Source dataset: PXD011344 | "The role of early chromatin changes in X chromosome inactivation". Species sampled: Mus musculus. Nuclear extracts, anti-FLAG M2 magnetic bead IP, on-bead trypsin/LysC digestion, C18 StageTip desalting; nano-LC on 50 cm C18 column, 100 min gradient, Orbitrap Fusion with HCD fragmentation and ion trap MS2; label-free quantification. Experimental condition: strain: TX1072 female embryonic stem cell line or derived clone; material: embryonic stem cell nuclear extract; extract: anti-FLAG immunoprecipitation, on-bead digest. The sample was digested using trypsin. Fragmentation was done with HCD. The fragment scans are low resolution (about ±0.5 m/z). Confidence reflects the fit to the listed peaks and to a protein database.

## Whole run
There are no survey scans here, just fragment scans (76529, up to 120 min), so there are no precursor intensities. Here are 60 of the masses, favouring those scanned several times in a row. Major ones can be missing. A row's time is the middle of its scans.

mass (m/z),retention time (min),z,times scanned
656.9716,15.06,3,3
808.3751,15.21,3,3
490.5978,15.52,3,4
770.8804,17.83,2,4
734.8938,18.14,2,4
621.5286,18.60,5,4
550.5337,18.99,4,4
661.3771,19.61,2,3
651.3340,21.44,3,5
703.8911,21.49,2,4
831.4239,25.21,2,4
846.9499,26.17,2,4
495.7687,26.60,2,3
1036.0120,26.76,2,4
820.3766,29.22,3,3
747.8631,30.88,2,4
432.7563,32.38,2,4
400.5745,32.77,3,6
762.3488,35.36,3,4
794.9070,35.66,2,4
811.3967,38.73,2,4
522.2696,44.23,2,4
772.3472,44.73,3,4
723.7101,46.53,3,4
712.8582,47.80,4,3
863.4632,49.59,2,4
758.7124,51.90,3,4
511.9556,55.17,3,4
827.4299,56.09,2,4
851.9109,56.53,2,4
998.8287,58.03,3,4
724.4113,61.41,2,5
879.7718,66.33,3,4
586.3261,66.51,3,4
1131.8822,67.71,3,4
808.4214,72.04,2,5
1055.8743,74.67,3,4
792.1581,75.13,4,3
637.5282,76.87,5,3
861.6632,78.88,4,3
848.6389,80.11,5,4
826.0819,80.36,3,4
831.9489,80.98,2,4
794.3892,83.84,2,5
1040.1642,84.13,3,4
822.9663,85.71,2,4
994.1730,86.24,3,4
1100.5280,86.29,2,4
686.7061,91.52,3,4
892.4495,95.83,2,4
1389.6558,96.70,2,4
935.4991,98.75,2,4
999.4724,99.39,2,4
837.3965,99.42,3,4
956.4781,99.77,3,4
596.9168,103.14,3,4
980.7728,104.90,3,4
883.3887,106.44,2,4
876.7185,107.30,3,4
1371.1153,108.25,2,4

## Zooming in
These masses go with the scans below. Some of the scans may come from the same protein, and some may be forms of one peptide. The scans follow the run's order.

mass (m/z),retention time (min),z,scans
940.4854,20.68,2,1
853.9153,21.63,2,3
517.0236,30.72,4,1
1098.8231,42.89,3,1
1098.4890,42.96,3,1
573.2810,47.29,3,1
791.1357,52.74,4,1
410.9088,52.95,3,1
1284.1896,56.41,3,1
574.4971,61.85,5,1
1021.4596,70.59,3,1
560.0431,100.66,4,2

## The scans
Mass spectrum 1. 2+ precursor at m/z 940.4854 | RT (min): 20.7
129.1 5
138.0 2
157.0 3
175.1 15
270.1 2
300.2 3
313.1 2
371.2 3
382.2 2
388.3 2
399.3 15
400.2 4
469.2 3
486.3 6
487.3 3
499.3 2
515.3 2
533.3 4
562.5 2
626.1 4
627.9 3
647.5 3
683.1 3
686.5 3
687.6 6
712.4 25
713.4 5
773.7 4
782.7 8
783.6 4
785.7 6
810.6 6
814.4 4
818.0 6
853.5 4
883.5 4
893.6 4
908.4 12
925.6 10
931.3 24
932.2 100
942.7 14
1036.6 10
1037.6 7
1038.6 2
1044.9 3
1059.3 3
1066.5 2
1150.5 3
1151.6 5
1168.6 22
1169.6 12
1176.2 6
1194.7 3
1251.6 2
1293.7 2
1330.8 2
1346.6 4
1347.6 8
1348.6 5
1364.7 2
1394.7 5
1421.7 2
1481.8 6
Candidate: RLESPEPEQQGLQAAAR, probability 99%
Peak annotations:
129.1 5 a1
138.0 2 ?
157.0 3 ?
175.1 15 y1
270.1 2 b2
300.2 3 y3-NH3
313.1 2 ?
371.2 3 ?
382.2 2 b3-NH3
388.3 2 y4
399.3 15 b3
400.2 4 b3 isotope
469.2 3 ?
486.3 6 b4
487.3 3 ?
499.3 2 y5-NH3
515.3 2 ?
533.3 4 ?
562.5 2 ?
626.1 4 ?
627.9 3 ?
647.5 3 ?
683.1 3 ?
686.5 3 y7
687.6 6 ?
712.4 25 b6
713.4 5 b6 isotope
773.7 4 ?
782.7 8 b14^2
783.6 4 ?
785.7 6 ?
810.6 6 ?
814.4 4 y8
818.0 6 ?
853.5 4 ?
883.5 4 ?
893.6 4 ?
908.4 12 ?
925.6 10 y9-NH3
931.3 24 precursor-H2O^2
932.2 100 ?
942.7 14 y9
1036.6 10 ?
1037.6 7 ?
1038.6 2 ?
1044.9 3 ?
1059.3 3 ?
1066.5 2 b9
1150.5 3 ?
1151.6 5 y11-NH3
1168.6 22 y11
1169.6 12 y11 isotope
1176.2 6 ?
1194.7 3 b10
1251.6 2 b11
1293.7 2 ?
1330.8 2 ?
1346.6 4 b12-H2O
1347.6 8 b12-NH3
1348.6 5 b12-NH3 isotope
1364.7 2 b12
1394.7 5 y13
1421.7 2 ?
1481.8 6 y14

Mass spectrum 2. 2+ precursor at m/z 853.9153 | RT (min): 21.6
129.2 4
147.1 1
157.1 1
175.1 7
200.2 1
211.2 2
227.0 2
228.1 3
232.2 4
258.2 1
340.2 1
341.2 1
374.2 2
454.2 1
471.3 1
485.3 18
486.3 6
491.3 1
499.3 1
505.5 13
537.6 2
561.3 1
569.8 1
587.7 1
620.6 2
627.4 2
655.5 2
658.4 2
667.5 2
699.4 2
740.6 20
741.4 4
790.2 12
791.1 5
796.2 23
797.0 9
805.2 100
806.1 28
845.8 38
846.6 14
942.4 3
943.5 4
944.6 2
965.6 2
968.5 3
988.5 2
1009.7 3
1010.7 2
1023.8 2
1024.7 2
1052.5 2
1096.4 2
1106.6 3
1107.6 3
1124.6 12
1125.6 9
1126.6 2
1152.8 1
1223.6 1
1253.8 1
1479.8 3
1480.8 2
Candidate: no peptide assigned

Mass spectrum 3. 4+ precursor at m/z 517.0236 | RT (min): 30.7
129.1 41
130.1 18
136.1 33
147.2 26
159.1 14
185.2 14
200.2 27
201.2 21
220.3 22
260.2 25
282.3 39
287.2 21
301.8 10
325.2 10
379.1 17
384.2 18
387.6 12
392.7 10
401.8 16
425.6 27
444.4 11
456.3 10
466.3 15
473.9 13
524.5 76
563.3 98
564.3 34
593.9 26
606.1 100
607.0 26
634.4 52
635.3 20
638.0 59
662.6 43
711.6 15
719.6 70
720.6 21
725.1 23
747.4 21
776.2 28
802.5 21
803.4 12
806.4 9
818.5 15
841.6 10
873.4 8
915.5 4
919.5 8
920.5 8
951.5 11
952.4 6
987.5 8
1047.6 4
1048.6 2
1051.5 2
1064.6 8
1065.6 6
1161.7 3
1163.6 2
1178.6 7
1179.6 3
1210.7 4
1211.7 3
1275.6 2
Candidate: TGQPMINLYTDRETGKLK, probability 90% / ARRMGAIVYTVGVFM(+15.99)YSK, probability 5%
More than one peptide fits the precursor and some of the fragments.
Peak annotations (best match):
129.1 41 y1-H2O
130.1 18 ?
136.1 33 Imm-Y
147.2 26 y1
159.1 14 b2
185.2 14 ?
200.2 27 ?
201.2 21 ?
220.3 22 ?
260.2 25 y2
282.3 39 ?
287.2 21 b3
301.8 10 ?
325.2 10 ?
379.1 17 ?
384.2 18 b4
387.6 12 ?
392.7 10 ?
401.8 16 ?
425.6 27 ?
444.4 11 ?
456.3 10 ?
466.3 15 ?
473.9 13 y8^2
524.5 76 y9^2
563.3 98 ?
564.3 34 ?
593.9 26 y15^3
606.1 100 y10^2
607.0 26 ?
634.4 52 ?
635.3 20 ?
638.0 59 ?
662.6 43 y11^2
711.6 15 ?
719.6 70 y12^2
720.6 21 ?
725.1 23 ?
747.4 21 ?
776.2 28 y13^2
802.5 21 ?
803.4 12 ?
806.4 9 ?
818.5 15 ?
841.6 10 y14^2
873.4 8 ?
915.5 4 ?
919.5 8 ?
920.5 8 ?
951.5 11 ?
952.4 6 ?
987.5 8 ?
1047.6 4 y9
1048.6 2 y9 isotope
1051.5 2 ?
1064.6 8 ?
1065.6 6 ?
1161.7 3 ?
1163.6 2 ?
1178.6 7 ?
1179.6 3 ?
1210.7 4 y10
1211.7 3 y10 isotope
1275.6 2 ?

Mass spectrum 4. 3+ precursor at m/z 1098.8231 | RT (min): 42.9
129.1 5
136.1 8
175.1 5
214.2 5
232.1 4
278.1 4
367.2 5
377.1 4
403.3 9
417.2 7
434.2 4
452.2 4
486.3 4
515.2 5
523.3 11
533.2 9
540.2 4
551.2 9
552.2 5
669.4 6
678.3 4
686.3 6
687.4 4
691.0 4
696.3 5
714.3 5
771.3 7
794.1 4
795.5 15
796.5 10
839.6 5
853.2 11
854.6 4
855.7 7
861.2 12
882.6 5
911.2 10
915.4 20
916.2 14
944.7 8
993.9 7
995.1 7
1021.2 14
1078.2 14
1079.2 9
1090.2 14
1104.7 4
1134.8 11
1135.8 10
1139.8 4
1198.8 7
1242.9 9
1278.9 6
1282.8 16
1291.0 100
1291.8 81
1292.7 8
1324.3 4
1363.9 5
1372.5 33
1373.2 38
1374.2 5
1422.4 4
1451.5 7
Candidate: SSGYGVYPSQLN(+0.98)GYGSSPPYSQMDREHSSR, probability 45% / SSGYGVYPSQLNGYGSSPPYSQ(+0.98)MDREHSSR, probability 30% / SSGYGVYPSQLNGYGSSPPYSQMDREHSSR via the M+1 peak, probability 15%
Peak annotations (best match):
129.1 5 ?
136.1 8 Imm-Y
175.1 5 ?
214.2 5 b3-H2O
232.1 4 b3
278.1 4 ?
367.2 5 ?
377.1 4 b4-H2O
403.3 9 ?
417.2 7 ?
434.2 4 b5-H2O
452.2 4 b5
486.3 4 y4
515.2 5 ?
523.3 11 a6
533.2 9 b6-H2O
540.2 4 ?
551.2 9 b6
552.2 5 ?
669.4 6 ?
678.3 4 ?
686.3 6 a7
687.4 4 ?
691.0 4 ?
696.3 5 b7-H2O
714.3 5 b7
771.3 7 y6
794.1 4 ?
795.5 15 y13^2
796.5 10 ?
839.6 5 ?
853.2 11 b17^2
854.6 4 ?
855.7 7 ?
861.2 12 y23^3
882.6 5 y15^2
911.2 10 y16^2
915.4 20 y24^3
916.2 14 ?
944.7 8 ?
993.9 7 ?
995.1 7 ?
1021.2 14 y18^2
1078.2 14 y19^2
1079.2 9 ?
1090.2 14 ?
1104.7 4 ?
1134.8 11 y20^2
1135.8 10 ?
1139.8 4 ?
1198.8 7 ?
1242.9 9 y22^2
1278.9 6 ?
1282.8 16 ?
1291.0 100 y23^2
1291.8 81 ?
1292.7 8 ?
1324.3 4 ?
1363.9 5 ?
1372.5 33 y24^2
1373.2 38 ?
1374.2 5 ?
1422.4 4 y25^2
1451.5 7 ?

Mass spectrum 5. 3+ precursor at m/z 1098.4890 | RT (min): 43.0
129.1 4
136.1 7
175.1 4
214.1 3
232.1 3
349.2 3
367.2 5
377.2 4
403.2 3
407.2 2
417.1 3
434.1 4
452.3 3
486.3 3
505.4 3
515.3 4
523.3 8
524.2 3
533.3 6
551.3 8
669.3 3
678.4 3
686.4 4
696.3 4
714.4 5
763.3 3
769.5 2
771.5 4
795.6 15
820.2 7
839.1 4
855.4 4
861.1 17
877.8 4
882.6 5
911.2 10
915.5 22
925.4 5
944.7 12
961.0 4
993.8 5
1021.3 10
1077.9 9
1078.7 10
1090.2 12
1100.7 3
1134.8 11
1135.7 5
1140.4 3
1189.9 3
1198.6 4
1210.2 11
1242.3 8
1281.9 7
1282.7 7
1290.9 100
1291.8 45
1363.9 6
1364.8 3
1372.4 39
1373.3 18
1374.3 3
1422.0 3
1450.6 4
Candidate: SSGYGVYPSQLNGYGSSPPYSQMDREHSSR, probability 99%
Peak annotations:
129.1 4 ?
136.1 7 Imm-Y
175.1 4 ?
214.1 3 b3-H2O
232.1 3 b3
349.2 3 y3
367.2 5 ?
377.2 4 b4-H2O
403.2 3 ?
407.2 2 ?
417.1 3 ?
434.1 4 b5-H2O
452.3 3 b5
486.3 3 y4
505.4 3 ?
515.3 4 ?
523.3 8 a6
524.2 3 ?
533.3 6 b6-H2O
551.3 8 b6
669.3 3 ?
678.4 3 ?
686.4 4 a7
696.3 4 b7-H2O
714.4 5 b7
763.3 3 ?
769.5 2 ?
771.5 4 y6
795.6 15 y13^2
820.2 7 ?
839.1 4 y14^2
855.4 4 ?
861.1 17 y23^3
877.8 4 ?
882.6 5 y15^2
911.2 10 y16^2
915.5 22 y24^3
925.4 5 ?
944.7 12 ?
961.0 4 ?
993.8 5 ?
1021.3 10 y18^2
1077.9 9 y19^2
1078.7 10 ?
1090.2 12 ?
1100.7 3 ?
1134.8 11 y20^2
1135.7 5 ?
1140.4 3 ?
1189.9 3 ?
1198.6 4 y21^2
1210.2 11 ?
1242.3 8 y22^2
1281.9 7 ?
1282.7 7 ?
1290.9 100 y23^2
1291.8 45 ?
1363.9 6 ?
1364.8 3 ?
1372.4 39 y24^2
1373.3 18 ?
1374.3 3 ?
1422.0 3 y25^2
1450.6 4 ?

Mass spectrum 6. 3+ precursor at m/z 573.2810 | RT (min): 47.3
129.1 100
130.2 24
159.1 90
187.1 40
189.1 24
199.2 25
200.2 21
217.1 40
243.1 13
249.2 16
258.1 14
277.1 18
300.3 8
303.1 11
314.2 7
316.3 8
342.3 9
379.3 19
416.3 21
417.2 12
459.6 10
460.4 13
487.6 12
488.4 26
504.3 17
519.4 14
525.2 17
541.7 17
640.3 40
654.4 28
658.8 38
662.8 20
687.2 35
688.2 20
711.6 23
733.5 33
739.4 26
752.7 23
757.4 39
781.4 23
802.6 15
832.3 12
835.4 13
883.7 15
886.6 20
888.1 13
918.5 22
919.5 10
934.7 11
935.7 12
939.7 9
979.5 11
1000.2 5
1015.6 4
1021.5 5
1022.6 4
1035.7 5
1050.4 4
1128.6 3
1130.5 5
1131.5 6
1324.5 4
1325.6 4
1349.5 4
Candidate: AKPPPPDEFVDCFQK, probability 99%
Peak annotations:
129.1 100 y1-H2O
130.2 24 ?
159.1 90 ?
187.1 40 ?
189.1 24 ?
199.2 25 ?
200.2 21 ?
217.1 40 ?
243.1 13 ?
249.2 16 ?
258.1 14 y2-NH3
277.1 18 ?
300.3 8 ?
303.1 11 ?
314.2 7 ?
316.3 8 ?
342.3 9 ?
379.3 19 ?
416.3 21 ?
417.2 12 ?
459.6 10 ?
460.4 13 ?
487.6 12 ?
488.4 26 ?
504.3 17 ?
519.4 14 ?
525.2 17 y4
541.7 17 ?
640.3 40 y5
654.4 28 ?
658.8 38 ?
662.8 20 y11^2
687.2 35 ?
688.2 20 ?
711.6 23 y12^2
733.5 33 ?
739.4 26 y6
752.7 23 ?
757.4 39 ?
781.4 23 ?
802.6 15 ?
832.3 12 b8
835.4 13 ?
883.7 15 ?
886.6 20 y7
888.1 13 ?
918.5 22 ?
919.5 10 ?
934.7 11 ?
935.7 12 ?
939.7 9 ?
979.5 11 b9
1000.2 5 ?
1015.6 4 y8
1021.5 5 ?
1022.6 4 ?
1035.7 5 ?
1050.4 4 ?
1128.6 3 ?
1130.5 5 y9
1131.5 6 ?
1324.5 4 y11
1325.6 4 ?
1349.5 4 ?

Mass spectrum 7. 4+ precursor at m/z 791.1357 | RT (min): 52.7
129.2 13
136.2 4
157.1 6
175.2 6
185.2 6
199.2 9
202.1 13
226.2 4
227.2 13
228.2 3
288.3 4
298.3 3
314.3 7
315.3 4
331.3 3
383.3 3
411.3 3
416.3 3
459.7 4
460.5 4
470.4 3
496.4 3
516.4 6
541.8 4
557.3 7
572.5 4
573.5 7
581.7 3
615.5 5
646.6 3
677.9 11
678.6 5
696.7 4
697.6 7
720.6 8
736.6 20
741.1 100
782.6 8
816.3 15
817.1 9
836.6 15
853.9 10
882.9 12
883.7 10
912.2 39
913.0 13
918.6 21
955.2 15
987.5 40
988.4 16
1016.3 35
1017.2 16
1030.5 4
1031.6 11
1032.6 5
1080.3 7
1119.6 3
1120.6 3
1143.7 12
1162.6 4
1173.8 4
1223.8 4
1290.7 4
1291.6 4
Candidate: SNPESSLTWKPQEQGVTEMISEEGGKGVR via the M+1 peak, probability 85% / another sequence or form, probability 15%
Peak annotations:
129.2 13 ?
136.2 4 ?
157.1 6 ?
175.2 6 y1
185.2 6 b2-NH3
199.2 9 ?
202.1 13 b2
226.2 4 ?
227.2 13 ?
228.2 3 ?
288.3 4 ?
298.3 3 ?
314.3 7 y3-NH3
315.3 4 ?
331.3 3 y3
383.3 3 ?
411.3 3 b4-NH3
416.3 3 y8^2
459.7 4 ?
460.5 4 ?
470.4 3 ?
496.4 3 ?
516.4 6 y5
541.8 4 ?
557.3 7 ?
572.5 4 ?
573.5 7 y6
581.7 3 ?
615.5 5 ?
646.6 3 y12^2
677.9 11 y19^3
678.6 5 ?
696.7 4 ?
697.6 7 ?
720.6 8 y20^3
736.6 20 ?
741.1 100 ?
782.6 8 ?
816.3 15 b8 or y22^3
817.1 9 ?
836.6 15 ?
853.9 10 y23^3
882.9 12 y24^3
883.7 10 ?
912.2 39 y25^3
913.0 13 ?
918.6 21 y9
955.2 15 y26^3
987.5 40 y27^3
988.4 16 ?
1016.3 35 y19^2
1017.2 16 ?
1030.5 4 ?
1031.6 11 y10
1032.6 5 y10 isotope
1080.3 7 y20^2
1119.6 3 ?
1120.6 3 ?
1143.7 12 ?
1162.6 4 y11
1173.8 4 ?
1223.8 4 y22^2
1290.7 4 ?
1291.6 4 y12

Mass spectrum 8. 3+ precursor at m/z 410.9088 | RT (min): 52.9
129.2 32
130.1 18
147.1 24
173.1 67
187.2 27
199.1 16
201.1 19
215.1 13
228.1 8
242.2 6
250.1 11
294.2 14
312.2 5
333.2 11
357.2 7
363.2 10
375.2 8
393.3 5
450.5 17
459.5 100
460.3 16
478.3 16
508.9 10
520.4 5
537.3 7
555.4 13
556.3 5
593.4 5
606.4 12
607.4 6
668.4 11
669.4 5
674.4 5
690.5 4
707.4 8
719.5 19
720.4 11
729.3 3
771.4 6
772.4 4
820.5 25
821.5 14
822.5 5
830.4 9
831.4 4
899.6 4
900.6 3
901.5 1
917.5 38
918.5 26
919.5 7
Candidate: LTVPTLKDICK, probability 99%
Peak annotations:
129.2 32 y1-H2O
130.1 18 ?
147.1 24 y1
173.1 67 ?
187.2 27 a2
199.1 16 ?
201.1 19 ?
215.1 13 b2
228.1 8 ?
242.2 6 ?
250.1 11 y2
294.2 14 ?
312.2 5 ?
333.2 11 ?
357.2 7 ?
363.2 10 y3
375.2 8 ?
393.3 5 b4-H2O
450.5 17 y8-H2O^2
459.5 100 y8^2
460.3 16 ?
478.3 16 y4
508.9 10 y9^2
520.4 5 ?
537.3 7 ?
555.4 13 ?
556.3 5 ?
593.4 5 ?
606.4 12 y5
607.4 6 ?
668.4 11 ?
669.4 5 ?
674.4 5 ?
690.5 4 ?
707.4 8 ?
719.5 19 y6
720.4 11 y6 isotope
729.3 3 ?
771.4 6 ?
772.4 4 ?
820.5 25 y7
821.5 14 y7 isotope
822.5 5 ?
830.4 9 ?
831.4 4 ?
899.6 4 y8-H2O
900.6 3 y8-H2O isotope
901.5 1 ?
917.5 38 y8
918.5 26 y8 isotope
919.5 7 ?

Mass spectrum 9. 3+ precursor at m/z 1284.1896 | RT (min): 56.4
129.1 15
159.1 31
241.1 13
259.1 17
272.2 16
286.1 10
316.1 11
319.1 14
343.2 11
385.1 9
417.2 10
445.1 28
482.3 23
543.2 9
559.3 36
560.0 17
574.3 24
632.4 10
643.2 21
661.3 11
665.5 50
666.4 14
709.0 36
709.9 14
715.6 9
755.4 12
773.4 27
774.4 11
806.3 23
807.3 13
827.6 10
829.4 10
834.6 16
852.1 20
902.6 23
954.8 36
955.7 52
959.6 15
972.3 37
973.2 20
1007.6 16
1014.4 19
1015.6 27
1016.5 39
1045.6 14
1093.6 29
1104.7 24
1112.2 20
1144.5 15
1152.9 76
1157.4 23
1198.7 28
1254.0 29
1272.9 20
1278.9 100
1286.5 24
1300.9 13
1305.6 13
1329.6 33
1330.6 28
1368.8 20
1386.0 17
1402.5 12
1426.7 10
Candidate: (+42.01)-SEWESYYKTEGEEEEEEEESPDTGGEYKYSGR, probability 99%
Peak annotations:
129.1 15 ?
159.1 31 Imm-W
241.1 13 b2-H2O
259.1 17 b2
272.2 16 ?
286.1 10 ?
316.1 11 ?
319.1 14 y3
343.2 11 ?
385.1 9 ?
417.2 10 a3
445.1 28 b3
482.3 23 y4
543.2 9 ?
559.3 36 y10^2
560.0 17 ?
574.3 24 b4
632.4 10 ?
643.2 21 b5-H2O
661.3 11 b5
665.5 50 y12^2
666.4 14 ?
709.0 36 y13^2
709.9 14 ?
715.6 9 ?
755.4 12 y6-H2O
773.4 27 y6
774.4 11 y6 isotope
806.3 23 b6-H2O
807.3 13 b6-H2O isotope
827.6 10 ?
829.4 10 ?
834.6 16 ?
852.1 20 ?
902.6 23 y16^2
954.8 36 ?
955.7 52 y25^3
959.6 15 y8
972.3 37 ?
973.2 20 ?
1007.6 16 ?
1014.4 19 ?
1015.6 27 b16-H2O^2
1016.5 39 y9
1045.6 14 ?
1093.6 29 ?
1104.7 24 ?
1112.2 20 ?
1144.5 15 b18-H2O^2
1152.9 76 ?
1157.4 23 ?
1198.7 28 ?
1254.0 29 y22^2
1272.9 20 ?
1278.9 100 ?
1286.5 24 ?
1300.9 13 ?
1305.6 13 ?
1329.6 33 y12
1330.6 28 y12 isotope
1368.8 20 y24^2
1386.0 17 ?
1402.5 12 ?
1426.7 10 ?

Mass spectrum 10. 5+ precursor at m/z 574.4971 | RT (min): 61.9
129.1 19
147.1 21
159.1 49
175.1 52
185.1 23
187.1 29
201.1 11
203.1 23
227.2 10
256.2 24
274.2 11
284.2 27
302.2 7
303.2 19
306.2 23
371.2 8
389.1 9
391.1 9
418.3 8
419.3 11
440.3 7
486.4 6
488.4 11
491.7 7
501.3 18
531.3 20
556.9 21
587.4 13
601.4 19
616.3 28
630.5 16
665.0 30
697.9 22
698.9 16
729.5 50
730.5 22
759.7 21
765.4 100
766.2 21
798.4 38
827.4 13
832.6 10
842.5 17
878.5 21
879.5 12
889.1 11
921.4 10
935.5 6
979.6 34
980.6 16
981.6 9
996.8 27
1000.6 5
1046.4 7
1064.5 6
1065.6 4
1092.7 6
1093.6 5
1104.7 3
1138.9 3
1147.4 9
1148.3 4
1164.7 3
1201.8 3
Candidate: DSVSSVSDVSQYRVEHLTTFVLDRK via the M+1 peak, probability 98%
Peak annotations:
129.1 19 y1-H2O
147.1 21 y1
159.1 49 ?
175.1 52 a2
185.1 23 b2-H2O
187.1 29 ?
201.1 11 ?
203.1 23 b2
227.2 10 ?
256.2 24 ?
274.2 11 a3
284.2 27 b3-H2O
302.2 7 b3
303.2 19 y2
306.2 23 ?
371.2 8 b4-H2O
389.1 9 b4
391.1 9 ?
418.3 8 y3
419.3 11 ?
440.3 7 ?
486.4 6 ?
488.4 11 ?
491.7 7 ?
501.3 18 ?
531.3 20 y4
556.9 21 ?
587.4 13 ?
601.4 19 ?
616.3 28 ?
630.5 16 y5
665.0 30 y16^3
697.9 22 ?
698.9 16 ?
729.5 50 y12^2
730.5 22 ?
759.7 21 ?
765.4 100 y19^3
766.2 21 ?
798.4 38 y20^3
827.4 13 y21^3
832.6 10 ?
842.5 17 ?
878.5 21 y7
879.5 12 y7 isotope
889.1 11 y14^2
921.4 10 ?
935.5 6 a10
979.6 34 y8
980.6 16 y8 isotope
981.6 9 ?
996.8 27 y16^2
1000.6 5 ?
1046.4 7 ?
1064.5 6 ?
1065.6 4 ?
1092.7 6 y9
1093.6 5 y9 isotope
1104.7 3 ?
1138.9 3 ?
1147.4 9 y19^2
1148.3 4 ?
1164.7 3 ?
1201.8 3 ?

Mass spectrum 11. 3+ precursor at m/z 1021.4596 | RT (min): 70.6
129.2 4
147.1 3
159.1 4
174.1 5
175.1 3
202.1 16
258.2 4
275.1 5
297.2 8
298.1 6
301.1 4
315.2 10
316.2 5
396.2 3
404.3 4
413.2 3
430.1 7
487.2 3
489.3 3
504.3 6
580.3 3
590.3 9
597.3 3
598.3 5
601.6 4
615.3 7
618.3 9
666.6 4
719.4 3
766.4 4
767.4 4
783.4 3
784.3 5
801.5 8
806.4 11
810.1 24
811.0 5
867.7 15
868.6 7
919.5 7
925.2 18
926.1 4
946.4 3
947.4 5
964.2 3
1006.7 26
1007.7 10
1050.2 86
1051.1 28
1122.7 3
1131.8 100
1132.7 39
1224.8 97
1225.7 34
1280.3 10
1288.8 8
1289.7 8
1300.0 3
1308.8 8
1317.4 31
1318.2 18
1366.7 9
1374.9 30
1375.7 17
Candidate: NSLDGQWYSYDDSTVEALREDEVNTR, probability 99%
Peak annotations:
129.2 4 ?
147.1 3 ?
159.1 4 Imm-W
174.1 5 a2
175.1 3 ?
202.1 16 b2
258.2 4 y2-H2O
275.1 5 ?
297.2 8 b3-H2O
298.1 6 ?
301.1 4 ?
315.2 10 b3
316.2 5 ?
396.2 3 ?
404.3 4 ?
413.2 3 b4-NH3
430.1 7 b4
487.2 3 b5
489.3 3 y4
504.3 6 ?
580.3 3 ?
590.3 9 ?
597.3 3 b6-H2O
598.3 5 b6-NH3
601.6 4 ?
615.3 7 b6
618.3 9 y5
666.6 4 ?
719.4 3 ?
766.4 4 ?
767.4 4 ?
783.4 3 b7-H2O
784.3 5 b7-NH3
801.5 8 b7
806.4 11 ?
810.1 24 y14^2
811.0 5 ?
867.7 15 y15^2
868.6 7 ?
919.5 7 ?
925.2 18 y16^2
926.1 4 ?
946.4 3 b8-H2O
947.4 5 b8-NH3
964.2 3 ?
1006.7 26 y17^2
1007.7 10 ?
1050.2 86 y18^2
1051.1 28 ?
1122.7 3 y19-H2O^2
1131.8 100 y19^2 or y9
1132.7 39 ?
1224.8 97 y20^2
1225.7 34 ?
1280.3 10 ?
1288.8 8 y21^2
1289.7 8 ?
1300.0 3 ?
1308.8 8 ?
1317.4 31 y22^2
1318.2 18 ?
1366.7 9 ?
1374.9 30 y23^2
1375.7 17 ?

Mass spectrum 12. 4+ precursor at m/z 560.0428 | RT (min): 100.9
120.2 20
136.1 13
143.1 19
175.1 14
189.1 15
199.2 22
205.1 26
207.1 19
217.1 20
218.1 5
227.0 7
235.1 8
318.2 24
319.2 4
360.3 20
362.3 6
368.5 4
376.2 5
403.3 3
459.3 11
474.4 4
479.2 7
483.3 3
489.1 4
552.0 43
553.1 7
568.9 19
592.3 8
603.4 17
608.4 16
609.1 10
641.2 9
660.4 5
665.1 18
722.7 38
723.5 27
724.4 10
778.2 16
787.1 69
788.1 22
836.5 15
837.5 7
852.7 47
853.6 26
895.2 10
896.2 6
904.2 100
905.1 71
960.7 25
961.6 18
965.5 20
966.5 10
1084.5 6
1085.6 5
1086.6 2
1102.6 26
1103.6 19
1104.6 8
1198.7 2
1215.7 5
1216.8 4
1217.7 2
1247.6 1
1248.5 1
Candidate: FGIICMEDLIHEIYTVGKR, probability 99%
Peak annotations:
120.2 20 ?
136.1 13 Imm-Y
143.1 19 ?
175.1 14 y1
189.1 15 ?
199.2 22 ?
205.1 26 b2
207.1 19 ?
217.1 20 ?
218.1 5 ?
227.0 7 ?
235.1 8 ?
318.2 24 b3
319.2 4 ?
360.3 20 y3
362.3 6 ?
368.5 4 y9^3
376.2 5 ?
403.3 3 a4
459.3 11 y4
474.4 4 ?
479.2 7 ?
483.3 3 y8^2
489.1 4 ?
552.0 43 y9^2
553.1 7 ?
568.9 19 ?
592.3 8 ?
603.4 17 y15^3
608.4 16 y10^2
609.1 10 ?
641.2 9 ?
660.4 5 ?
665.1 18 y11^2
722.7 38 y12^2
723.5 27 ?
724.4 10 ?
778.2 16 ?
787.1 69 y13^2
788.1 22 ?
836.5 15 y7
837.5 7 y7 isotope
852.7 47 y14^2
853.6 26 ?
895.2 10 ?
896.2 6 ?
904.2 100 y15^2
905.1 71 ?
960.7 25 y16^2
961.6 18 ?
965.5 20 y8
966.5 10 y8 isotope
1084.5 6 ?
1085.6 5 ?
1086.6 2 ?
1102.6 26 y9
1103.6 19 y9 isotope
1104.6 8 ?
1198.7 2 ?
1215.7 5 y10
1216.8 4 y10 isotope
1217.7 2 ?
1247.6 1 ?
1248.5 1 ?

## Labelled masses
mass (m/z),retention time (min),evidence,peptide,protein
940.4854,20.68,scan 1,RLESPEPEQQGLQAAAR,Pimreg
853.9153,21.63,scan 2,unassigned,-
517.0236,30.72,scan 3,TGQPMINLYTDRETGKLK,Fus
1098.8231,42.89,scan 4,SSGYGVYPSQLN(+0.98)GYGSSPPYSQMDREHSSR (modification uncertain),Eps8
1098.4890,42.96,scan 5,SSGYGVYPSQLNGYGSSPPYSQMDREHSSR,Eps8
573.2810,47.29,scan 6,AKPPPPDEFVDCFQK,Eps8
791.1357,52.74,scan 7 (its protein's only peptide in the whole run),SNPESSLTWKPQEQGVTEMISEEGGKGVR via the M+1 peak,Senp2 (rests on one peptide)
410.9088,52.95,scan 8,LTVPTLKDICK,Xrcc6
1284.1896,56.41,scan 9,(+42.01)-SEWESYYKTEGEEEEEEEESPDTGGEYKYSGR,Xrcc6
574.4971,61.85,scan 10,DSVSSVSDVSQYRVEHLTTFVLDRK via the M+1 peak,Eps8
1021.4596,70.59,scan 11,NSLDGQWYSYDDSTVEALREDEVNTR,Usp43
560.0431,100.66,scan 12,FGIICMEDLIHEIYTVGKR,Rpl7

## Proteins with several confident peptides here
- Scans 4, 5, 6 and 10: 3 peptides of Epidermal growth factor receptor kinase substrate 8 (Eps8, Q08509). These scans cover residues 9-38, 54-78 and 320-334 of its 821 residues.
- Scans 8 and 9: 2 peptides of X-ray repair cross-complementing protein 6 (Xrcc6, P23475). These scans cover residues 2-33 and 574-584 of its 608 residues.